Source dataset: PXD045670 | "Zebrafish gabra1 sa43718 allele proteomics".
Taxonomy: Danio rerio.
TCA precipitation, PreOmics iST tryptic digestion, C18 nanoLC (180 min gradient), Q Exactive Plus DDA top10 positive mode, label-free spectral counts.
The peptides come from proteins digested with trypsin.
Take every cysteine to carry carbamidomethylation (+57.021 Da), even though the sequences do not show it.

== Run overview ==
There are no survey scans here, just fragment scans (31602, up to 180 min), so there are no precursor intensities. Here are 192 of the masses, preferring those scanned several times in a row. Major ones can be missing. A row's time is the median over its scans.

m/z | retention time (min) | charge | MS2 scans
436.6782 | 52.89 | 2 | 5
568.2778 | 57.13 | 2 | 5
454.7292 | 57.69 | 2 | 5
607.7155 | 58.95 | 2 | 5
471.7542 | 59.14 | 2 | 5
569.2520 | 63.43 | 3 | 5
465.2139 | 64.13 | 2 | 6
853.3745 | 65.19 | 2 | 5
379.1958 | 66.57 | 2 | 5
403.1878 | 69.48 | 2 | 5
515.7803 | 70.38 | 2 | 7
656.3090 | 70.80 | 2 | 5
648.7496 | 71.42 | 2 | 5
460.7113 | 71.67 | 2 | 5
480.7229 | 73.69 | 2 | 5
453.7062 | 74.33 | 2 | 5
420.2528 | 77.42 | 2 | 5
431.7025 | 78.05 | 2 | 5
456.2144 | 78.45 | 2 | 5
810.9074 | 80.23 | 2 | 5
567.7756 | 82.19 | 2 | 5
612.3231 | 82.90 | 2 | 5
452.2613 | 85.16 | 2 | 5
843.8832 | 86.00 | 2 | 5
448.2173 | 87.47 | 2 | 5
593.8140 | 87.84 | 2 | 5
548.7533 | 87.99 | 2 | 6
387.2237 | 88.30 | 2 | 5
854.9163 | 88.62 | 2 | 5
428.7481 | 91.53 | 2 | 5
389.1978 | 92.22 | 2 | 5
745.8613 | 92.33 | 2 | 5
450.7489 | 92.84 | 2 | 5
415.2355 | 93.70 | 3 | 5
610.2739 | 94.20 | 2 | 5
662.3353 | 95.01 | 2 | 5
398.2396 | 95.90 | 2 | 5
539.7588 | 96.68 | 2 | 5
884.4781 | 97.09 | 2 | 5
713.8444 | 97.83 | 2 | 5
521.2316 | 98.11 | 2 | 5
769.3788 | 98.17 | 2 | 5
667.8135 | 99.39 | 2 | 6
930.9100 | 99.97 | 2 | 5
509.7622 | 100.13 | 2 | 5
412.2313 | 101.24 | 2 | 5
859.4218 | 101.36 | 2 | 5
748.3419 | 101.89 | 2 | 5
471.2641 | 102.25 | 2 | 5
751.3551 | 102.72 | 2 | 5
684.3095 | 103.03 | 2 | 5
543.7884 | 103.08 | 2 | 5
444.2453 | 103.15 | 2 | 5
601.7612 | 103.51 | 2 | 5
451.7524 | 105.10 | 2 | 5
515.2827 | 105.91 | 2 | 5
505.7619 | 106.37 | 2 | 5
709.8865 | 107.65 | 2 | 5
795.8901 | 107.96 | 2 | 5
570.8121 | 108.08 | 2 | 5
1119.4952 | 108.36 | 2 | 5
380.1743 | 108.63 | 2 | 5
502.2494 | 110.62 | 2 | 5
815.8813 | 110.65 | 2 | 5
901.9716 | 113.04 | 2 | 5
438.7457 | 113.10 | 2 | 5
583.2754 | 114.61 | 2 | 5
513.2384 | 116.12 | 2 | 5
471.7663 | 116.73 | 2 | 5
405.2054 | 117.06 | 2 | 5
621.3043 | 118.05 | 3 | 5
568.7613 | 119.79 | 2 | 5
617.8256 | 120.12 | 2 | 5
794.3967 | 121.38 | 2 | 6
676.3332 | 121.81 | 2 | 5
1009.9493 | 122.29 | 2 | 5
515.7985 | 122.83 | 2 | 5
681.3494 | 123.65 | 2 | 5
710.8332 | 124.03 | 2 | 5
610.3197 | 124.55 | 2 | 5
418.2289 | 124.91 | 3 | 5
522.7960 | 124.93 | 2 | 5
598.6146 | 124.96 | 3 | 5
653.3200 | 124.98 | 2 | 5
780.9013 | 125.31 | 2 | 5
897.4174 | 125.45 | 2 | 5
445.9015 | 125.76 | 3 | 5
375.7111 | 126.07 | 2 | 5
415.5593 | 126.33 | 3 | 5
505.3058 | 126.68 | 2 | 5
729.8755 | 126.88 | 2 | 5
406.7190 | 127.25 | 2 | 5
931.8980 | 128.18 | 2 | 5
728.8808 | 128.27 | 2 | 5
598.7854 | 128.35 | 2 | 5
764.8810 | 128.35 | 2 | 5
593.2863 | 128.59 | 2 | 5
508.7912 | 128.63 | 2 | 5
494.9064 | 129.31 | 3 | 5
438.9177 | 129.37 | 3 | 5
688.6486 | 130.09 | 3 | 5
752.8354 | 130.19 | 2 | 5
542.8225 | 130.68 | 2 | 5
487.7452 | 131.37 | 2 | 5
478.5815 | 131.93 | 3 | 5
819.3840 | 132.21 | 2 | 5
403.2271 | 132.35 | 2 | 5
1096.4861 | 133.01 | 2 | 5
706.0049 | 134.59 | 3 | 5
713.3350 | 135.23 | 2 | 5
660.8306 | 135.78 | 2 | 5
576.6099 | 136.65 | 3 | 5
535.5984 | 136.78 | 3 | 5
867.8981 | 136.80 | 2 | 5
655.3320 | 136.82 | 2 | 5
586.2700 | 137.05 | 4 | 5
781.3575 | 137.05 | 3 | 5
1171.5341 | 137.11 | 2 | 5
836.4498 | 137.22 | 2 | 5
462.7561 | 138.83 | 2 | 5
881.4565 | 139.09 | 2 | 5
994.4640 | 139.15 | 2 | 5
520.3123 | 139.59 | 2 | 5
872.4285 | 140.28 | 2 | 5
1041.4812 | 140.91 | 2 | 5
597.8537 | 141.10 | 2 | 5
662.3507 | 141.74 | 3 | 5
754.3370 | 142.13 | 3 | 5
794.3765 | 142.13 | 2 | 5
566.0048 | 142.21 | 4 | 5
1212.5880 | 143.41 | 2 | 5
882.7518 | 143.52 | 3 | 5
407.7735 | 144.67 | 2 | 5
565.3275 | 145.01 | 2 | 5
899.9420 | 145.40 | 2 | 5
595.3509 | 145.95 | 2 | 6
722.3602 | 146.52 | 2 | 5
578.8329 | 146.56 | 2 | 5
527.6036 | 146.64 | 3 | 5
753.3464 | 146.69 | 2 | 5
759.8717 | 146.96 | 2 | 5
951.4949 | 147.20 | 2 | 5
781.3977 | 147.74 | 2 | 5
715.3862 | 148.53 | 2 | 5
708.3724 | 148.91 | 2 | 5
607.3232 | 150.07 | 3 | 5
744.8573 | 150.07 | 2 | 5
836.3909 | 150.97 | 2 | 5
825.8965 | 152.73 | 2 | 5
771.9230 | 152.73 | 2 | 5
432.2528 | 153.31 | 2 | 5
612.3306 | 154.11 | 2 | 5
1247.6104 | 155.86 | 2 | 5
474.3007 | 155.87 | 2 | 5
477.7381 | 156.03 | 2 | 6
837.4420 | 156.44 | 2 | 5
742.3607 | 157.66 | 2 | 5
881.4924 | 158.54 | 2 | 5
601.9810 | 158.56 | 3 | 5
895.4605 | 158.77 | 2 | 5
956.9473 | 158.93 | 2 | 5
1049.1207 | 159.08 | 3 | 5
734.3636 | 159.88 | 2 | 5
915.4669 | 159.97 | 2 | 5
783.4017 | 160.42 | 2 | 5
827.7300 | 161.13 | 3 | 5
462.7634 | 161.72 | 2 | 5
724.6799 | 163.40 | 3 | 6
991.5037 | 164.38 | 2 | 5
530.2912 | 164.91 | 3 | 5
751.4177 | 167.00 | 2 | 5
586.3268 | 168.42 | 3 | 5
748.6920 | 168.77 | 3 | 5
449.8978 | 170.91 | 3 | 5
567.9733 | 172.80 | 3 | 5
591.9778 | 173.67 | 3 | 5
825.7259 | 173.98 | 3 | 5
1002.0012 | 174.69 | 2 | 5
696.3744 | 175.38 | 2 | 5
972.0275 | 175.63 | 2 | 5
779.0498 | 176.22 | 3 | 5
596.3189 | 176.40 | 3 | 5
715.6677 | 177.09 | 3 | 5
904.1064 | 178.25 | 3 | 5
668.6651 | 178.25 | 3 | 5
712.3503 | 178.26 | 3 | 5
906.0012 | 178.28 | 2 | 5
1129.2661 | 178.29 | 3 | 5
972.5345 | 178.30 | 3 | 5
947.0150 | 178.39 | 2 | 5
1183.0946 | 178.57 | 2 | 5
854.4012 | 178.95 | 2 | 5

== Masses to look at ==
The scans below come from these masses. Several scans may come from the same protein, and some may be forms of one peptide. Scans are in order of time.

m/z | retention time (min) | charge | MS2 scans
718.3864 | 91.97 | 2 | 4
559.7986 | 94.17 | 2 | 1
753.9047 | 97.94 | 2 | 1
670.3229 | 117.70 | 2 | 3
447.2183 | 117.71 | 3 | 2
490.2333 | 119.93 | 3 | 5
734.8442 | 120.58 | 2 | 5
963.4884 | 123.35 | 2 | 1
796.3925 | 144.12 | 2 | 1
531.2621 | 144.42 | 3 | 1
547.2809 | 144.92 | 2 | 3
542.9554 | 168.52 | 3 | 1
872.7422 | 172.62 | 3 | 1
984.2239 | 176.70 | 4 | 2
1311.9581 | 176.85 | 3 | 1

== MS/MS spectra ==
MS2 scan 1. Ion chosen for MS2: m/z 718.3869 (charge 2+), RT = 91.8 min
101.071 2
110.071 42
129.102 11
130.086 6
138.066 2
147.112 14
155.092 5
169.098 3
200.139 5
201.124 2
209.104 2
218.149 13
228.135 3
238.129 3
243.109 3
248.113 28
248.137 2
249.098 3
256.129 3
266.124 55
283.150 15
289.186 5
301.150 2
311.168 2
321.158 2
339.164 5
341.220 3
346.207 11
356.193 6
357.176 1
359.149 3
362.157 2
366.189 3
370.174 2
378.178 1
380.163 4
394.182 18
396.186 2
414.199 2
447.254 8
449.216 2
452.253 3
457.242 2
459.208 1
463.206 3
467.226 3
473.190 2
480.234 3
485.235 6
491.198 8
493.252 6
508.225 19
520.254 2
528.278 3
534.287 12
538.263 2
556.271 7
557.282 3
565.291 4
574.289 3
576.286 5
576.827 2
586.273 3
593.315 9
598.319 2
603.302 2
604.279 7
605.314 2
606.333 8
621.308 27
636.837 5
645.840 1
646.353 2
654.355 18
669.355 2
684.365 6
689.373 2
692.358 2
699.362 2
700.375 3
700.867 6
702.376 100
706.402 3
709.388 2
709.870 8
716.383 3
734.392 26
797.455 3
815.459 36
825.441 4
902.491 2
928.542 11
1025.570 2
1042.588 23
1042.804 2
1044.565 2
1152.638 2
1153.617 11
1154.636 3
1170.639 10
Assignment: GAHQNIIPASTGAAK (confidence 0.99)
Interpreted peaks: 101.07 [a2]; 110.07 [imm(H)]; 129.10 [y1-18]; 130.09 [y1-17]; 147.11 [y1]; 169.10 [int(PA)]; 200.14 [y2-18]; 201.12 [y2-17]; 209.10 [int(AH)]; 218.15 [y2]; 228.14 [int(NI)]; 238.13 [a3]; 243.11 [int(QN)]; 248.11 [b3-18]; 256.13 [int(PAS)]; 266.12 [b3]; 289.19 [y3]; 301.15 [int(TGAA)]; 341.22 [int(NII)]; 346.21 [y4]; 356.19 [int(QNI)]; 357.18 [int(PAST)]; 366.19 [a4]; 380.16 [int(HQN)]; 394.18 [b4]; 414.20 [int(PASTG)]; 447.25 [y5]; 485.24 [int(PASTGA)]; 491.20 [b5-17]; 493.25 [int(HQNI)]; 508.23 [b5]; 534.29 [y6]; 565.29 [b12-18^2]; 574.29 [b12^2]; 593.32 [a6]; 603.30 [b6-18]; 604.28 [b6-17]; 621.31 [b6]; 645.84 [y13-17^2]; 654.36 [y13^2]; 684.37 [y8-18]; 702.38 [y8]; 706.40 [a7]; 709.87 [p-17^2]; 716.38 [b7-18]; 734.39 [b7]; 797.46 [y9-18]; 815.46 [y9]; 928.54 [y10]; 1042.59 [y11]; 1152.64 [y12-18]; 1153.62 [y12-17]; 1170.64 [y12]

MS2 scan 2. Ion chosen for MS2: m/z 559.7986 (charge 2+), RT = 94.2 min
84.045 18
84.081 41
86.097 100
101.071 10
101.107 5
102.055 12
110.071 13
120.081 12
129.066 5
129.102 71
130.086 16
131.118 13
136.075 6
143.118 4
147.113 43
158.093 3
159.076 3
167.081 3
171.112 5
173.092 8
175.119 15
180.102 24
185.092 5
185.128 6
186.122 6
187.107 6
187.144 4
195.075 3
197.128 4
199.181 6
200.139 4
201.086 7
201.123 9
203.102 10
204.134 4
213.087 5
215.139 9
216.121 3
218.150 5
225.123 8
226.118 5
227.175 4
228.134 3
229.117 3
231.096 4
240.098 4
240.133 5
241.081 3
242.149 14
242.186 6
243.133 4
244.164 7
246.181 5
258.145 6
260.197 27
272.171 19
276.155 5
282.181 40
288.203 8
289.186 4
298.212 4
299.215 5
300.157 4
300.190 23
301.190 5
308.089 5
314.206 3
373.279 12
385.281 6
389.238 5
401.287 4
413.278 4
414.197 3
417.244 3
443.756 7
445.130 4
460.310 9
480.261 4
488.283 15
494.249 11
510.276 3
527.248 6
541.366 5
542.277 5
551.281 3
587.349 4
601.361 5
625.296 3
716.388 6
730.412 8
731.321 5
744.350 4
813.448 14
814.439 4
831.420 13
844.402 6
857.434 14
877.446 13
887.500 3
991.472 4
Assignment: LQM(ox)EIAQAAK (confidence 0.99)
Interpreted peaks: 84.05 [imm(E-18)]; 84.08 [imm(K-17)]; 86.10 [imm(L/I)]; 101.07 [imm(Q)]; 101.11 [imm(K)]; 102.06 [imm(E)]; 129.10 [y1-18]; 130.09 [y1-17]; 147.11 [y1]; 200.14 [y2-18]; 201.12 [y2-17]; 218.15 [y2]; 225.12 [b2-17]; 242.15 [b2]; 289.19 [y3]; 301.19 [y6^2]; 417.24 [y4]; 488.28 [y5]; 494.25 [y9-18^2]; 551.28 [p-17^2]; 601.36 [y6]; 730.41 [y7]; 813.45 [y8-64]; 877.45 [y8]

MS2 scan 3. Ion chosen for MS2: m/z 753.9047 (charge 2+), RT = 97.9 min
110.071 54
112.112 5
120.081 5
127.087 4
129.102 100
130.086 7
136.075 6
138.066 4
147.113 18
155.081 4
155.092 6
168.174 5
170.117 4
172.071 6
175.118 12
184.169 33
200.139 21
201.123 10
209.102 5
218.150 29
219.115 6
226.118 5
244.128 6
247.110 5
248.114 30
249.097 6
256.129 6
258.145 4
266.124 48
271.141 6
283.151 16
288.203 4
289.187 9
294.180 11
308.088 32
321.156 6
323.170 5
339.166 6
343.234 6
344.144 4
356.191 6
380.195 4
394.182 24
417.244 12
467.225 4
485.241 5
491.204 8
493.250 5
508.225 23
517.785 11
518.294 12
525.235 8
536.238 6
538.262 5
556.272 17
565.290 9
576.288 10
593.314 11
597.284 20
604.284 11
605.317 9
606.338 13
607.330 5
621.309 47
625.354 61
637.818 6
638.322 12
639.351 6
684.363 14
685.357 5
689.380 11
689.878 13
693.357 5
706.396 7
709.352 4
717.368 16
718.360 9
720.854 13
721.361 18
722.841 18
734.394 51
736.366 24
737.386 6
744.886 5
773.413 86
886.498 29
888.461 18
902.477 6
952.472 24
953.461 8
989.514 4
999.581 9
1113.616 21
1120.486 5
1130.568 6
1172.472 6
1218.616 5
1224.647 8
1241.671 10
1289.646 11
Relative to scan 1, this peptide measures about 71.04 Da heavier. The peaks in common include that scan's b3, b4, b5, b6 and b7. Shifted by that mass: that scan's y1 to 218.15 (y2 here), y2 to 289.19 (y3 here), y4 to 417.24 (y5 here), y5 to 518.29 (y6 here), y6 to 605.32 (y7 here).
Assignment: GAHQNIIPASTGAAKA (confidence 0.99)
Interpreted peaks: 110.07 [imm(H)]; 200.14 [y2-18]; 201.12 [y2-17]; 209.10 [int(AH)]; 218.15 [y2]; 248.11 [b3-18]; 256.13 [int(PAS)]; 266.12 [b3]; 289.19 [y3]; 356.19 [int(QNI)]; 394.18 [b4]; 417.24 [y5]; 491.20 [b5-17]; 493.25 [int(HQNI)]; 508.23 [b5]; 518.29 [y6]; 565.29 [b12-18^2]; 593.31 [a6]; 604.28 [b6-17]; 605.32 [y7]; 621.31 [b6]; 689.88 [y14^2]; 706.40 [a7]; 717.37 [b7-17]; 734.39 [b7]; 773.41 [y9]; 886.50 [y10]; 902.48 [b9]; 989.51 [b10]; 999.58 [y11]; 1113.62 [y12]; 1130.57 [b12-17]; 1218.62 [b13]; 1224.65 [y13-17]; 1241.67 [y13]; 1289.65 [b14]

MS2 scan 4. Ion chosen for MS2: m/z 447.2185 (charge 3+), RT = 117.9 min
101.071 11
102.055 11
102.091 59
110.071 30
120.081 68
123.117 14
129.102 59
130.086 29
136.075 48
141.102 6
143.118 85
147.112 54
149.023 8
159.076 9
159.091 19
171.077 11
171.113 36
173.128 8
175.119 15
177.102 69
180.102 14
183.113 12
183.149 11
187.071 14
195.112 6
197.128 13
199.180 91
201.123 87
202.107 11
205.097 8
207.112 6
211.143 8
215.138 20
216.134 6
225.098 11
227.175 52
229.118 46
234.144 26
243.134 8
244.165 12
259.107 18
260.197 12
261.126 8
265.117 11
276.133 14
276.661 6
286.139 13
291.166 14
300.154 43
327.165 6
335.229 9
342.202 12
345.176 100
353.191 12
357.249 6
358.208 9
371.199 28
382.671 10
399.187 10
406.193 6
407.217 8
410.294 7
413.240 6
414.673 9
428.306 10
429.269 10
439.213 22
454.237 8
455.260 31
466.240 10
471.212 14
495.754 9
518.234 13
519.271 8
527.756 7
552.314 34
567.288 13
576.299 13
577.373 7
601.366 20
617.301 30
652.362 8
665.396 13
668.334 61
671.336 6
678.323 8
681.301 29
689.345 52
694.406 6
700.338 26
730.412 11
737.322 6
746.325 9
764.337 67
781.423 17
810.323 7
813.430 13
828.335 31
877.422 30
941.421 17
Assignment: VADLLM(ox)YM(ox)HSK (confidence 0.99)
Interpreted peaks: 110.07 [imm(H)]; 129.10 [y1-18]; 130.09 [y1-17]; 136.08 [imm(Y)]; 143.12 [a2]; 147.11 [y1]; 171.11 [b2]; 177.10 [y3-18^2]; 216.13 [y2-18]; 234.14 [y2]; 286.14 [b3]; 300.15 [int(ADL)]; 342.20 [int(DLL)]; 353.19 [y3-18]; 371.20 [y3]; 382.67 [y6-64^2]; 413.24 [int(ADLL)]; 414.67 [y6^2]; 439.21 [y7-64^2]; 454.24 [y4-64]; 471.21 [y7^2]; 495.75 [y8-64^2]; 518.23 [y4]; 527.76 [y8^2]; 617.30 [y5-64]; 681.30 [y5]; 764.34 [y6-64]; 810.32 [y6-18]; 828.34 [y6]; 877.42 [y7-64]; 941.42 [y7]

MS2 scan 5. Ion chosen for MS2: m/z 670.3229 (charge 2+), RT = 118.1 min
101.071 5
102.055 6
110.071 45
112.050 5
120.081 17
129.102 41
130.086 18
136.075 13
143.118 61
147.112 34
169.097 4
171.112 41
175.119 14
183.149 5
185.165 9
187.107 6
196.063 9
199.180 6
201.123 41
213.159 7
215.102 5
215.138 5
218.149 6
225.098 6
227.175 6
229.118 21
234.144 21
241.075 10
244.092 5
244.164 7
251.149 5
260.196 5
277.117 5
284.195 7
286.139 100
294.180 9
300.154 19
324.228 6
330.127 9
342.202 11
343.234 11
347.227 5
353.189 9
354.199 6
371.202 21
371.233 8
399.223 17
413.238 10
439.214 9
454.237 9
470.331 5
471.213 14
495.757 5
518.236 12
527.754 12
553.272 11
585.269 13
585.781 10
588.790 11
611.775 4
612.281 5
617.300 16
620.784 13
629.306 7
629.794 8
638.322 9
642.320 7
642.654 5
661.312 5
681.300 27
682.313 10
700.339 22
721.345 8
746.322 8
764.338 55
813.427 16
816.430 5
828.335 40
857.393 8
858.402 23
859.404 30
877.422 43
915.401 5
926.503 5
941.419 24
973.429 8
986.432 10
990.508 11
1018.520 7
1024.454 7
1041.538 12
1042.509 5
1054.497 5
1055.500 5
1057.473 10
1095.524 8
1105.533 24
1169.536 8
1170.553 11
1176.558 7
The same neutral mass as scan 4, in a different charge state and at about the same time. Shared peaks include that scan's y2, y3, y4, y5, y6, y7, y7^2 and y8^2.
Assignment: VADLLM(ox)YM(ox)HSK (confidence 0.99)
Interpreted peaks: 110.07 [imm(H)]; 129.10 [y1-18]; 130.09 [y1-17]; 136.08 [imm(Y)]; 143.12 [a2]; 147.11 [y1]; 171.11 [b2]; 199.18 [int(LL-28)]; 201.12 [int(DL-28)]; 225.10 [int(HS)]; 227.18 [int(LL)]; 229.12 [int(DL)]; 234.14 [y2]; 286.14 [b3]; 300.15 [int(ADL)]; 342.20 [int(DLL)]; 353.19 [y3-18]; 371.20 [y3]; 399.22 [b4]; 413.24 [int(ADLL)]; 439.21 [y7-64^2]; 454.24 [y4-64]; 471.21 [y7^2]; 495.76 [y8-64^2]; 518.24 [y4]; 527.75 [y8^2]; 553.27 [y9-64^2]; 585.27 [y9^2]; 588.79 [y10-64^2]; 611.78 [y10-18^2]; 612.28 [y10-18^2 iso1]; 617.30 [y5-64]; 620.78 [y10^2]; 638.32 [p-64^2]; 661.31 [p-18^2]; 681.30 [y5]; 764.34 [y6-64]; 828.34 [y6]; 877.42 [y7-64]; 941.42 [y7]; 990.51 [y8-64]; 1054.50 [y8]; 1055.50 [y8 iso1]; 1105.53 [y9-64]; 1169.54 [y9]

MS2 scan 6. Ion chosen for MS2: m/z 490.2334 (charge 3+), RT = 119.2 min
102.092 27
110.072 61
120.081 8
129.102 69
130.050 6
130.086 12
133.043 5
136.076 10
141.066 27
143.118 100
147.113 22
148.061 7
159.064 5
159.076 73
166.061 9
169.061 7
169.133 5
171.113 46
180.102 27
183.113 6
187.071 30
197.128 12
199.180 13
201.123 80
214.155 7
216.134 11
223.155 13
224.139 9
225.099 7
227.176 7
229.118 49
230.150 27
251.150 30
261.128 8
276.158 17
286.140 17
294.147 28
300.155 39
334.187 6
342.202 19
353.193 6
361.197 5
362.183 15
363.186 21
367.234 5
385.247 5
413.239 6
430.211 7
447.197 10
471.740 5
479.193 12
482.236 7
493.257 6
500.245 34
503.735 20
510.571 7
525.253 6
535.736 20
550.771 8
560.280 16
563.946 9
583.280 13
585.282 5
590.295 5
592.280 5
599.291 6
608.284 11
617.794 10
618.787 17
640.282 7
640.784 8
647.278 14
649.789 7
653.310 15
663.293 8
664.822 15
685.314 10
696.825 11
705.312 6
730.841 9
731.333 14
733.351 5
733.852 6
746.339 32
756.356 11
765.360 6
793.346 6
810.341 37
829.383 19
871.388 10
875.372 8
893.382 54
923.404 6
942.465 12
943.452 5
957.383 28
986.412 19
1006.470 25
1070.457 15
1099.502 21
Relative to scan 4, the neutral mass is about 129.04 Da heavier. Recurring here: scan 4's b2 and b3. Moved by the same mass: that scan's y1 to 276.16 (y2 here), y2 to 363.19 (y3 here), y3 to 500.25 (y4 here), y4 to 647.28 (y5 here), y5 to 810.34 (y6 here).
Assignment: VADLLM(ox)YM(ox)HSKE (confidence 0.99)
Interpreted peaks: 110.07 [imm(H)]; 130.05 [y1-18]; 136.08 [imm(Y)]; 143.12 [a2]; 148.06 [y1]; 171.11 [b2]; 276.16 [y2]; 286.14 [b3]; 300.16 [int(ADL)]; 342.20 [int(DLL)]; 353.19 [int(HSK)]; 363.19 [y3]; 413.24 [int(ADLL)]; 447.20 [y7-64^2]; 479.19 [y7^2]; 482.24 [y4-18]; 500.25 [y4]; 503.74 [y8-64^2]; 535.74 [y8^2]; 560.28 [y9-64^2]; 583.28 [y9-18^2]; 592.28 [y9^2]; 617.79 [y10-64^2]; 640.78 [y10-18^2]; 647.28 [y5]; 649.79 [y10^2]; 653.31 [y11-64^2]; 685.31 [y11^2]; 810.34 [y6]; 893.38 [y7-64]; 957.38 [y7]; 1006.47 [y8-64]; 1070.46 [y8]

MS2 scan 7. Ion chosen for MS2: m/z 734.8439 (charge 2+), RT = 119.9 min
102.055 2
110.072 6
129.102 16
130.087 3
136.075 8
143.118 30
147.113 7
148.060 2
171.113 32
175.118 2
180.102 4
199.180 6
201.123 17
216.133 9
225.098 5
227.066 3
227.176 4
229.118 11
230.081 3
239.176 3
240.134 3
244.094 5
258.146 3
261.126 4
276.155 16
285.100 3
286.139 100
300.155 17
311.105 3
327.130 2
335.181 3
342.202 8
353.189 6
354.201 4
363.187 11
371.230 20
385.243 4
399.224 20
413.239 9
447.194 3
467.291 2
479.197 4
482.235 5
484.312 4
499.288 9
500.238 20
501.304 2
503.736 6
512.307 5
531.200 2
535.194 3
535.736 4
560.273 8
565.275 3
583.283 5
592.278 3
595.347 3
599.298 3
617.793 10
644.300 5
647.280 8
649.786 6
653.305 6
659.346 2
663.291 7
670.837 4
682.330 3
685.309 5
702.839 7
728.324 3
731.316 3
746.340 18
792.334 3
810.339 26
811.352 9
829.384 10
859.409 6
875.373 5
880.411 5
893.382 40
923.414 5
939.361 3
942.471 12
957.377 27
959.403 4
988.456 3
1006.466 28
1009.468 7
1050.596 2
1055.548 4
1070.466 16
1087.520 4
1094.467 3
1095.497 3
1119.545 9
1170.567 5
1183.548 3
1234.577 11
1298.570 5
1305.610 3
Same neutral mass as scan 6, in a different charge state. The peaks in common include scan 6's y6, y7, y7^2, y8, y8^2, y9^2, y10^2 and y11^2.
Assignment: VADLLM(ox)YM(ox)HSKE (confidence 0.99)
Interpreted peaks: 102.06 [imm(E)]; 110.07 [imm(H)]; 136.08 [imm(Y)]; 143.12 [a2]; 148.06 [y1]; 171.11 [b2]; 199.18 [int(LL-28)]; 201.12 [int(DL-28)]; 216.13 [int(SK)]; 225.10 [int(HS)]; 227.18 [int(LL)]; 229.12 [int(DL)]; 258.15 [a3]; 261.13 [int(LM(ox))]; 276.16 [y2]; 285.10 [int(M(ox)H)]; 286.14 [b3]; 300.16 [int(ADL)]; 311.11 [int(M(ox)Y)]; 342.20 [int(DLL)]; 363.19 [y3]; 371.23 [a4]; 399.22 [b4]; 413.24 [int(ADLL)]; 447.19 [y7-64^2]; 479.20 [y7^2]; 482.24 [y4-18]; 484.31 [a5]; 503.74 [y8-64^2]; 512.31 [b5]; 535.19 [int(YM(ox)HS)]; 535.74 [y8^2]; 583.28 [y5-64]; 592.28 [y9^2]; 595.35 [b6-64]; 617.79 [y10-64^2]; 647.28 [y5]; 649.79 [y10^2]; 653.31 [y11-64^2]; 659.35 [b6]; 685.31 [y11^2]; 702.84 [p-64^2]; 792.33 [y6-18]; 810.34 [y6]; 893.38 [y7-64]; 939.36 [y7-18]; 957.38 [y7]; 1006.47 [y8-64]; 1070.47 [y8]; 1119.55 [y9-64]; 1183.55 [y9]; 1234.58 [y10-64]; 1298.57 [y10]; 1305.61 [y11-64]

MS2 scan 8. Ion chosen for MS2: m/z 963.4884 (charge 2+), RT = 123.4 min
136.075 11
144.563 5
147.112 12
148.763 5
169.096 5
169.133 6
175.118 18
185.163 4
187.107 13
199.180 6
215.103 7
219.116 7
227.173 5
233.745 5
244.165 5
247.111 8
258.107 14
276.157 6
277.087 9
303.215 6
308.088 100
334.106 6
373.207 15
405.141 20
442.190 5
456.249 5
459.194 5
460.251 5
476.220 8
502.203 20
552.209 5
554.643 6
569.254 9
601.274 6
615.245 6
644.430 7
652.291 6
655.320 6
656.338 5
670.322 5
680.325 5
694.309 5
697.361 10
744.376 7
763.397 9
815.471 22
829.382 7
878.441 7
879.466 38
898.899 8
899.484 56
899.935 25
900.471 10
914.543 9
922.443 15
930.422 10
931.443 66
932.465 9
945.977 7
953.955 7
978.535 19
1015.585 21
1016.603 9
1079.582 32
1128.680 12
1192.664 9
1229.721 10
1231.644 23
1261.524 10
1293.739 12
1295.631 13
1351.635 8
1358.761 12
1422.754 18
Assignment: AGEM(ox)VETLTVGGTTM(ox)IRK (confidence 0.99)
Interpreted peaks: 147.11 [y1]; 258.11 [b3]; 303.22 [y2]; 334.11 [int(GEM(ox))]; 405.14 [b4]; 569.25 [b6-64]; 615.25 [b6-18]; 815.47 [y8-64]; 879.47 [y8]; 930.42 [b9-18]; 978.54 [y9]; 1015.59 [y10-64]; 1079.58 [y10]; 1192.66 [y11]; 1229.72 [y12-64]; 1358.76 [y13-64]; 1422.75 [y13]

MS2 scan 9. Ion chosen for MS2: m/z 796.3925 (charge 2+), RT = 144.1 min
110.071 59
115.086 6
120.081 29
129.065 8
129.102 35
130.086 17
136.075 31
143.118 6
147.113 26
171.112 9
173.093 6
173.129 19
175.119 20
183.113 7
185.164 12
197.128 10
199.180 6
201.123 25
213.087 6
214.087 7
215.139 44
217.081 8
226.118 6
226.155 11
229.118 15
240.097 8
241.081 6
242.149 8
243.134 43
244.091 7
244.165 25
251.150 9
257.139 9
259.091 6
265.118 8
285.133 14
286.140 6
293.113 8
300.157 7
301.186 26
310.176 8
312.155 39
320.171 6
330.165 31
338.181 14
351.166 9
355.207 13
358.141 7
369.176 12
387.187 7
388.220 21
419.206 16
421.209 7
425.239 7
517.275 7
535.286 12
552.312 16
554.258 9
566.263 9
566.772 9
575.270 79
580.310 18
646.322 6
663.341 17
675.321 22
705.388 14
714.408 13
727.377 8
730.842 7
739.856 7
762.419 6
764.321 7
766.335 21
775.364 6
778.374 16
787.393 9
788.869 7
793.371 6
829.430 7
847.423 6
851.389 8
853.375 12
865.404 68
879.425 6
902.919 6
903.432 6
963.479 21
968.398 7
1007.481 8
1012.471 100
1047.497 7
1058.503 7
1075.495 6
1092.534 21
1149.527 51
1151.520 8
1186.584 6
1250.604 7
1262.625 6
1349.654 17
Assignment: IESIHFSDQFSGPK (confidence 0.99)
Interpreted peaks: 110.07 [imm(H)]; 120.08 [imm(F)]; 129.10 [y1-18]; 130.09 [y1-17]; 147.11 [y1]; 173.13 [int(SI-28)]; 183.11 [int(SI-18)]; 201.12 [int(SI)]; 215.14 [a2]; 217.08 [int(ES)]; 226.16 [y2-18]; 243.13 [b2]; 244.09 [int(DQ)]; 244.17 [y2]; 251.15 [int(IH)]; 257.14 [int(HF-28)]; 285.13 [int(HF)]; 301.19 [y3]; 312.16 [b3-18]; 320.17 [int(SIH-18)]; 330.17 [b3]; 338.18 [int(SIH)]; 388.22 [y4]; 425.24 [b4-18]; 517.28 [y5-18]; 535.29 [y5]; 552.31 [a5]; 566.26 [y10-18^2]; 575.27 [y10^2]; 580.31 [b5]; 646.32 [y6-17]; 663.34 [y6]; 675.32 [y12^2]; 727.38 [b6]; 730.84 [y13-18^2]; 739.86 [y13^2]; 778.37 [y7]; 787.39 [p-18^2]; 865.40 [y8]; 1012.47 [y9]; 1149.53 [y10]; 1262.63 [y11]; 1349.65 [y12]
Probable co-eluting peptide: ELSGLESNGPGLQYK, charge 2, m/z 796.40; its peaks: 310.18 [y2]; 387.19 [b4]; 705.39 [y6]; 762.42 [y7]; 1092.53 [y10]

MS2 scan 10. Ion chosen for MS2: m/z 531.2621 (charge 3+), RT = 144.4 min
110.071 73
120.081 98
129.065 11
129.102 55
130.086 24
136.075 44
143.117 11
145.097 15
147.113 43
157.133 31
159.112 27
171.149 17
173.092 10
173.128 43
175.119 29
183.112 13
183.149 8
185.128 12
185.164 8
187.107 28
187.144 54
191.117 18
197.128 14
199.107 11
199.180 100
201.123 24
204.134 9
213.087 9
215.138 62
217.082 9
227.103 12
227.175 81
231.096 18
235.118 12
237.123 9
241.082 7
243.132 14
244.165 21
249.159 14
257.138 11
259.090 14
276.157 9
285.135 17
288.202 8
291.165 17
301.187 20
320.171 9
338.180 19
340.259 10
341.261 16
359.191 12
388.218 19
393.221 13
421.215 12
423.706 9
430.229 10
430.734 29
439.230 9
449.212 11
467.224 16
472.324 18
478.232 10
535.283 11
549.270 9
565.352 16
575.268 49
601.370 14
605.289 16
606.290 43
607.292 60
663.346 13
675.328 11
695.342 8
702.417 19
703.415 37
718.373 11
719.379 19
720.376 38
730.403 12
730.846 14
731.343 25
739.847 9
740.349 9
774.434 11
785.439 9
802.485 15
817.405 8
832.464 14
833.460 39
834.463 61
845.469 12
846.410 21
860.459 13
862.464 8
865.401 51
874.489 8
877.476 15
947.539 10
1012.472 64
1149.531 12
Same neutral mass as scan 9, in a different charge state and at about the same time. Recurring here: that scan's y5, y6, y8, y9, y10, y10^2, y12^2 and y13^2.
Assignment: IESIHFSDQFSGPK (confidence 0.99)
Interpreted peaks: 110.07 [imm(H)]; 120.08 [imm(F)]; 129.10 [y1-18]; 130.09 [y1-17]; 147.11 [y1]; 215.14 [a2]; 243.13 [b2]; 244.17 [y2]; 301.19 [y3]; 320.17 [int(SIH-18)]; 338.18 [int(SIH)]; 388.22 [y4]; 467.22 [int(ESIH)]; 535.28 [y5]; 575.27 [y10^2]; 663.35 [y6]; 675.33 [y12^2]; 730.85 [y13-18^2]; 739.85 [y13^2]; 740.35 [y13^2 iso1]; 865.40 [y8]; 1012.47 [y9]; 1149.53 [y10]

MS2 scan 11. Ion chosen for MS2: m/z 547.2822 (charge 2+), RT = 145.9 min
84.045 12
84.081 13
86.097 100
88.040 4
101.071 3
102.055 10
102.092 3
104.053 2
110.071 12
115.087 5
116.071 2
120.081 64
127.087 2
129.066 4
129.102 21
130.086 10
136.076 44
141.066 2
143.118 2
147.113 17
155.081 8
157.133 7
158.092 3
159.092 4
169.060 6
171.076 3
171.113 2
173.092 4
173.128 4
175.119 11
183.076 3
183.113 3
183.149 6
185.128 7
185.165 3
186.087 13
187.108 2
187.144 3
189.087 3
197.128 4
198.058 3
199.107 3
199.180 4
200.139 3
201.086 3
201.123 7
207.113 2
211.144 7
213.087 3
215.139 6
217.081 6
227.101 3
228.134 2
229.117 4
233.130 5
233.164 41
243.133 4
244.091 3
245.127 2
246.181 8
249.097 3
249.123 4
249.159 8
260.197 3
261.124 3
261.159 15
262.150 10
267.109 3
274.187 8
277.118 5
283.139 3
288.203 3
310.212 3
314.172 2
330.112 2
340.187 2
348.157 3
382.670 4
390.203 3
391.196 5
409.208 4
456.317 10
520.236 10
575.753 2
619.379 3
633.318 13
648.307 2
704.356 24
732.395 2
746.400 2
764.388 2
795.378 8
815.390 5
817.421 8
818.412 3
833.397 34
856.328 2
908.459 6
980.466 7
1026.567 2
Assignment: LFEALEESR (confidence 0.99)
Interpreted peaks: 84.05 [imm(E-18)]; 86.10 [imm(L/I)]; 102.06 [imm(E)]; 120.08 [imm(F)]; 157.13 [int(AL-28)]; 158.09 [y1-17]; 173.09 [int(EA-28)]; 175.12 [y1]; 183.08 [int(EA-18)]; 185.13 [int(AL)]; 189.09 [int(ES-28)]; 201.09 [int(EA)]; 215.14 [int(LE-28)]; 217.08 [int(ES)]; 233.16 [a2]; 243.13 [int(LE)]; 245.13 [y2-17]; 249.12 [int(FE-28)]; 261.16 [b2]; 262.15 [y2]; 277.12 [int(FE)]; 314.17 [int(EAL)]; 348.16 [int(FEA)]; 390.20 [b3]; 391.20 [y3]; 520.24 [y4]; 633.32 [y5]; 704.36 [y6]; 815.39 [y7-18]; 833.40 [y7]; 980.47 [y8]

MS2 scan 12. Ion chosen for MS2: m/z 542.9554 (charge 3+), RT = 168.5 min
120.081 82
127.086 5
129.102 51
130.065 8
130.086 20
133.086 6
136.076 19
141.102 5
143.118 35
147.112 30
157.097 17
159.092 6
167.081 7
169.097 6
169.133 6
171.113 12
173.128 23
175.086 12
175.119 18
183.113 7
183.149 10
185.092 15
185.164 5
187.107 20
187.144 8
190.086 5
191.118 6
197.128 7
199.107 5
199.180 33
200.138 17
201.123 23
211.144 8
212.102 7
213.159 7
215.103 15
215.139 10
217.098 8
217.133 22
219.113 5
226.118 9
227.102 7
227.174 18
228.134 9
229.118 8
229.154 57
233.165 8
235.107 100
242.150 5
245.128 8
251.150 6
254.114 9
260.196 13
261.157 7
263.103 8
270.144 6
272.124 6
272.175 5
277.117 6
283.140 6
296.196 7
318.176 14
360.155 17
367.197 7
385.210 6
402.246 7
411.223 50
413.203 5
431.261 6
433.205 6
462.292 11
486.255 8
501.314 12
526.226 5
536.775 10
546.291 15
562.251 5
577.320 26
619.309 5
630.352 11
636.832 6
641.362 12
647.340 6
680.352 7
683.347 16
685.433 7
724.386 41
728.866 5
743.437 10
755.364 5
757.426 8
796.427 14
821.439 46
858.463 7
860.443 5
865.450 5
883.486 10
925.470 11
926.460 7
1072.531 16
Assignment: GLPSSLFELHLDGNK (confidence 0.99)
Interpreted peaks: 120.08 [imm(F)]; 129.10 [y1-18]; 130.09 [y1-17]; 143.12 [a2]; 147.11 [y1]; 171.11 [b2]; 254.11 [int(PSS-18)]; 261.16 [y2]; 272.12 [int(PSS)]; 318.18 [y3]; 385.21 [int(LPSS)]; 433.21 [y4]; 486.26 [y13^3]; 536.78 [y9^2]; 546.29 [y5]; 636.83 [y11^2]; 680.35 [y12^2]; 683.35 [y6]; 728.87 [y13^2]; 796.43 [y7]; 925.47 [y8]; 1072.53 [y9]

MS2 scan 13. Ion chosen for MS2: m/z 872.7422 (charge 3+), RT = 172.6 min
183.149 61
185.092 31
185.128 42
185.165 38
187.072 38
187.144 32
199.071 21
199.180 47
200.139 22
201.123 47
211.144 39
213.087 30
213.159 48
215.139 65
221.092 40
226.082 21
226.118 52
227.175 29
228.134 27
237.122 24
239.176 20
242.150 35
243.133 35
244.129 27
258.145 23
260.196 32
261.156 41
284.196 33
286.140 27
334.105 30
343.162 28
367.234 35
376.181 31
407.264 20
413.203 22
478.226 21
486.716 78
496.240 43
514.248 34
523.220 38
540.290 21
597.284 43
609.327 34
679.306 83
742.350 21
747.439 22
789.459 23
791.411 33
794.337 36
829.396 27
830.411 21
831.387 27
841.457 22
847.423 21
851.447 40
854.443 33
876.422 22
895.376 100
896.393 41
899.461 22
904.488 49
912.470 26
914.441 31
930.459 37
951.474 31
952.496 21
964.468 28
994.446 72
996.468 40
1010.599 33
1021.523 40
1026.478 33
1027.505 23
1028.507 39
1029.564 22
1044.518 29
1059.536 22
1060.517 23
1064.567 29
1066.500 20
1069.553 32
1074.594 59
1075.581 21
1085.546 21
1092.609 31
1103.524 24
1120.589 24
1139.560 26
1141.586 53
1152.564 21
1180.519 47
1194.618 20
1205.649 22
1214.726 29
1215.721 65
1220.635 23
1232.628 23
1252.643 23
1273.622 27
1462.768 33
Assignment: YGIPDSLTILSEM(ox)GEVTDGVM(ox)DNK (confidence 0.90)
Interpreted peaks: 221.09 [b2]; 244.13 [y2-17]; 261.16 [y2]; 376.18 [y3]; 523.22 [y4]; 679.31 [y6]; 794.34 [y7]; 829.40 [b8-18]; 831.39 [y8-64]; 847.42 [b8]; 895.38 [y8]; 930.46 [y9-64]; 994.45 [y9]; 1180.52 [y11]

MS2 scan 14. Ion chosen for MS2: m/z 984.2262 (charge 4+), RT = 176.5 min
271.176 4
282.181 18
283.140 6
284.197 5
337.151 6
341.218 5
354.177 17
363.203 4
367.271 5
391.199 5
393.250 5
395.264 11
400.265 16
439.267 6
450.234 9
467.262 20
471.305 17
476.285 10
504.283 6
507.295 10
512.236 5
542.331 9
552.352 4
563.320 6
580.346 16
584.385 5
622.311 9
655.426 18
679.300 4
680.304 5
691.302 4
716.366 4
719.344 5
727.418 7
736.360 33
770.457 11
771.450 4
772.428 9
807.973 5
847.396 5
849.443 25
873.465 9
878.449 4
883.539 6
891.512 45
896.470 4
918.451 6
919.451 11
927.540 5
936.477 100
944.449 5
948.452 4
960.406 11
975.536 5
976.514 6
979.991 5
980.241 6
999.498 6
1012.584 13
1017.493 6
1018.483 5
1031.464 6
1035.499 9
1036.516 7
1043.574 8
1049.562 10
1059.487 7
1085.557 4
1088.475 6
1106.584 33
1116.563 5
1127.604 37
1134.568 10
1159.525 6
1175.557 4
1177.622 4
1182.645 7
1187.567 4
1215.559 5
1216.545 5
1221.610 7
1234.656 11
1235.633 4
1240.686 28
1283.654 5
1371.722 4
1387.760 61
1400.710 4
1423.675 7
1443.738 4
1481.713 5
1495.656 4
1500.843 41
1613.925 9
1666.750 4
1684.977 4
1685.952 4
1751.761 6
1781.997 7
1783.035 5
Assignment: GILGYTEDSVVSSDFVGDTHSSIFDAGAGISLNDNFVK (confidence 0.90)
Interpreted peaks: 284.20 [b3]; 341.22 [b4]; 393.25 [y3]; 476.29 [a5]; 504.28 [b5]; 507.30 [y4]; 716.37 [b7-18]; 736.36 [y6]; 849.44 [y7]; 919.45 [y8-17]; 936.48 [y8]; 1017.49 [b10-18]; 1031.46 [b20-18^2]; 1035.50 [b10]; 1049.56 [y9]; 1106.58 [y10]; 1116.56 [b11-18]; 1134.57 [b11]; 1177.62 [y11]; 1221.61 [b12]

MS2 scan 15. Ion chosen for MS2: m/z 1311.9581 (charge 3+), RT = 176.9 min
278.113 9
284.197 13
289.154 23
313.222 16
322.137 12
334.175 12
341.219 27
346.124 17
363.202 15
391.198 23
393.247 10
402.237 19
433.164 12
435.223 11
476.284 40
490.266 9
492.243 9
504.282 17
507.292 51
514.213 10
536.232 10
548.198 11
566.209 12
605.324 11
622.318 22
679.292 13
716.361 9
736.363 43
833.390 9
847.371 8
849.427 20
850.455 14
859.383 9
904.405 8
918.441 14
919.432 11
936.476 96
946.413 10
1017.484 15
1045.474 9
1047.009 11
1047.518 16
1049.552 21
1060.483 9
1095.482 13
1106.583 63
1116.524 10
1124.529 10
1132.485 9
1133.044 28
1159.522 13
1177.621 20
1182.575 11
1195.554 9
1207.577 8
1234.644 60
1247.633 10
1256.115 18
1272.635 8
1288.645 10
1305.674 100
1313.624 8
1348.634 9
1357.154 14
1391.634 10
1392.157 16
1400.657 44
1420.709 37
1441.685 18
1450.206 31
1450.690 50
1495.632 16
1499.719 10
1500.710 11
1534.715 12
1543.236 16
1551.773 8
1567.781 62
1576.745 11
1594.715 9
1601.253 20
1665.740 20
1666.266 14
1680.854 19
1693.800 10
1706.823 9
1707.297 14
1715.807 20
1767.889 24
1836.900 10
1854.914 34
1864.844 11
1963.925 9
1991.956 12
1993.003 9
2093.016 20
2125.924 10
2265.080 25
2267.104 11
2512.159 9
Same neutral mass as scan 14, at another charge and at about the same time. The peaks in common include that scan's b5, y3, y4, y6, y8, y9, y10 and y11.
Assignment: GILGYTEDSVVSSDFVGDTHSSIFDAGAGISLNDNFVK (confidence 0.99)
Interpreted peaks: 284.20 [b3]; 313.22 [a4]; 322.14 [int(GYT)]; 334.18 [int(LGY)]; 341.22 [b4]; 346.12 [int(TED)]; 393.25 [y3]; 435.22 [int(LGYT)]; 476.28 [a5]; 490.27 [y4-17]; 504.28 [b5]; 507.29 [y4]; 605.32 [b6]; 622.32 [y5]; 716.36 [b7-18]; 736.36 [y6]; 936.48 [y8]; 1017.48 [b10-18]; 1047.01 [y20^2]; 1047.52 [y20^2 iso1]; 1049.55 [y9]; 1106.58 [y10]; 1124.53 [y22-17^2]; 1133.04 [y22^2]; 1177.62 [y11]; 1182.58 [y23^2]; 1234.64 [y12]; 1256.12 [y24^2]; 1288.65 [y13-17]; 1305.67 [y13]; 1313.62 [y25^2]; 1348.63 [y26-17^2]; 1357.15 [y26^2]; 1391.63 [y27-18^2]; 1392.16 [y27-17^2]; 1400.66 [y27^2]; 1420.71 [y14]; 1441.69 [y28-17^2]; 1450.21 [y28^2]; 1499.72 [b30^2]; 1534.72 [y30-17^2]; 1543.24 [b31^2]; 1567.78 [y15]; 1680.85 [y16]; 1706.82 [y33-18^2]; 1707.30 [y33-17^2]; 1715.81 [y33^2]; 1767.89 [y17]; 1836.90 [y18-18]; 1854.91 [y18]; 1991.96 [y19]; 2093.02 [y20]; 2265.08 [y22]

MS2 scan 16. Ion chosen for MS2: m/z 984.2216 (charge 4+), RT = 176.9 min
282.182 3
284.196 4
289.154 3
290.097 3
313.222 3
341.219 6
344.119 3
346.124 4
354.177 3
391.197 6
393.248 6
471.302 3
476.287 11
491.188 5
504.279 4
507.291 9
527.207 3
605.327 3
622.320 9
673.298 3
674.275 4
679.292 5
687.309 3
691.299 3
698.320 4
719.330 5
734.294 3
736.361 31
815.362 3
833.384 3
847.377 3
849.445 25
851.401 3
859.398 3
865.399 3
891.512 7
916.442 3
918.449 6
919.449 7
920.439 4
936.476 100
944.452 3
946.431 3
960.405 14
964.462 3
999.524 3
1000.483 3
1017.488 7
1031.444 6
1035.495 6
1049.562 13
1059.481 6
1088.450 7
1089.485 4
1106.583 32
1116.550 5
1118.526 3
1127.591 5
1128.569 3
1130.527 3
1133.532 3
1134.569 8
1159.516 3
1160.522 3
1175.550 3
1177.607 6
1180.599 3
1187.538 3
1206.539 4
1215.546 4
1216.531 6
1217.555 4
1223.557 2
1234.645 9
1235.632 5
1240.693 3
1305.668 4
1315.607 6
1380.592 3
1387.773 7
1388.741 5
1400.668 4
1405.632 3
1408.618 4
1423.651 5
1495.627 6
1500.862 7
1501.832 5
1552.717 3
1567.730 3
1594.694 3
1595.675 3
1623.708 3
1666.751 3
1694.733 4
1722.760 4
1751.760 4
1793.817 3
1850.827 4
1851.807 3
The same neutral mass as scan 15, at another charge and at about the same time. The peaks in common include scan 15's y6, y8, y9, y10, y11, y12, y13 and y27^2.
Assignment: GILGYTEDSVVSSDFVGDTHSSIFDAGAGISLNDNFVK (confidence 0.90)
Interpreted peaks: 284.20 [b3]; 290.10 [int(SSD)]; 313.22 [a4]; 341.22 [b4]; 344.12 [int(NDN)]; 346.12 [int(TED)]; 393.25 [y3]; 476.29 [a5]; 491.19 [int(NDNF)]; 504.28 [b5]; 507.29 [y4]; 605.33 [b6]; 622.32 [y5]; 719.33 [y6-17]; 736.36 [y6]; 849.45 [y7]; 919.45 [y8-17]; 936.48 [y8]; 1017.49 [b10-18]; 1035.50 [b10]; 1049.56 [y9]; 1106.58 [y10]; 1116.55 [b11-18]; 1134.57 [b11]; 1177.61 [y11]; 1217.56 [y35^3]; 1234.65 [y12]; 1305.67 [y13]; 1400.67 [y27^2]; 1405.63 [b14-18]; 1423.65 [b14]; 1552.72 [b15-18]

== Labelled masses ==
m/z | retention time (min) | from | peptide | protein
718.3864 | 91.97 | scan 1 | GAHQNIIPASTGAAK | gapdh-2
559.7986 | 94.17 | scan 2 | LQM(ox)EIAQAAK | prpf3
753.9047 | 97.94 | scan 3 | GAHQNIIPASTGAAKA | gapdh-2
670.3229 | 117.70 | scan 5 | VADLLM(ox)YM(ox)HSK | gapdh-2
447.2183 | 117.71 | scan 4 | VADLLM(ox)YM(ox)HSK | gapdh-2
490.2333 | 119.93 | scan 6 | VADLLM(ox)YM(ox)HSKE | gapdh-2
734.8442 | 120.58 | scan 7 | VADLLM(ox)YM(ox)HSKE | gapdh-2
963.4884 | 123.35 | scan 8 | AGEM(ox)VETLTVGGTTM(ox)IRK | fabp10a
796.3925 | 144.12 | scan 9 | IESIHFSDQFSGPK | ccdc47
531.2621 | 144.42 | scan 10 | IESIHFSDQFSGPK | ccdc47
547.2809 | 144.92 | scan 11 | LFEALEESR | prpf3
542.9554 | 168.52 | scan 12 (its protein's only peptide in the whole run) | GLPSSLFELHLDGNK | dcn (rests on one peptide)
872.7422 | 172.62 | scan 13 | YGIPDSLTILSEM(ox)GEVTDGVM(ox)DNK | ccdc47
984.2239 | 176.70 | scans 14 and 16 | GILGYTEDSVVSSDFVGDTHSSIFDAGAGISLNDNFVK | gapdh-2
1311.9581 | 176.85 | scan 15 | GILGYTEDSVVSSDFVGDTHSSIFDAGAGISLNDNFVK | gapdh-2

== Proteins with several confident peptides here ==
- Scans 1, 3, 4, 5, 6, 7, 14, 15 and 16: 5 peptides of Glyceraldehyde-3-phosphate dehydrogenase 2 (gapdh-2, Q5MJ86). These scans cover residues 201-216, 272-309 and 324-335 of its 335 residues.
- Scans 2 and 11: 2 peptides of U4/U6 small nuclear ribonucleoprotein Prp3 (prpf3, A4QP06). These scans cover residues 66-74 and 369-378 of its 699 residues.
- Scans 9, 10 and 13: 2 peptides of PAT complex subunit CCDC47 (ccdc47, Q66I12). These scans cover residues 296-319 and 331-344 of its 486 residues.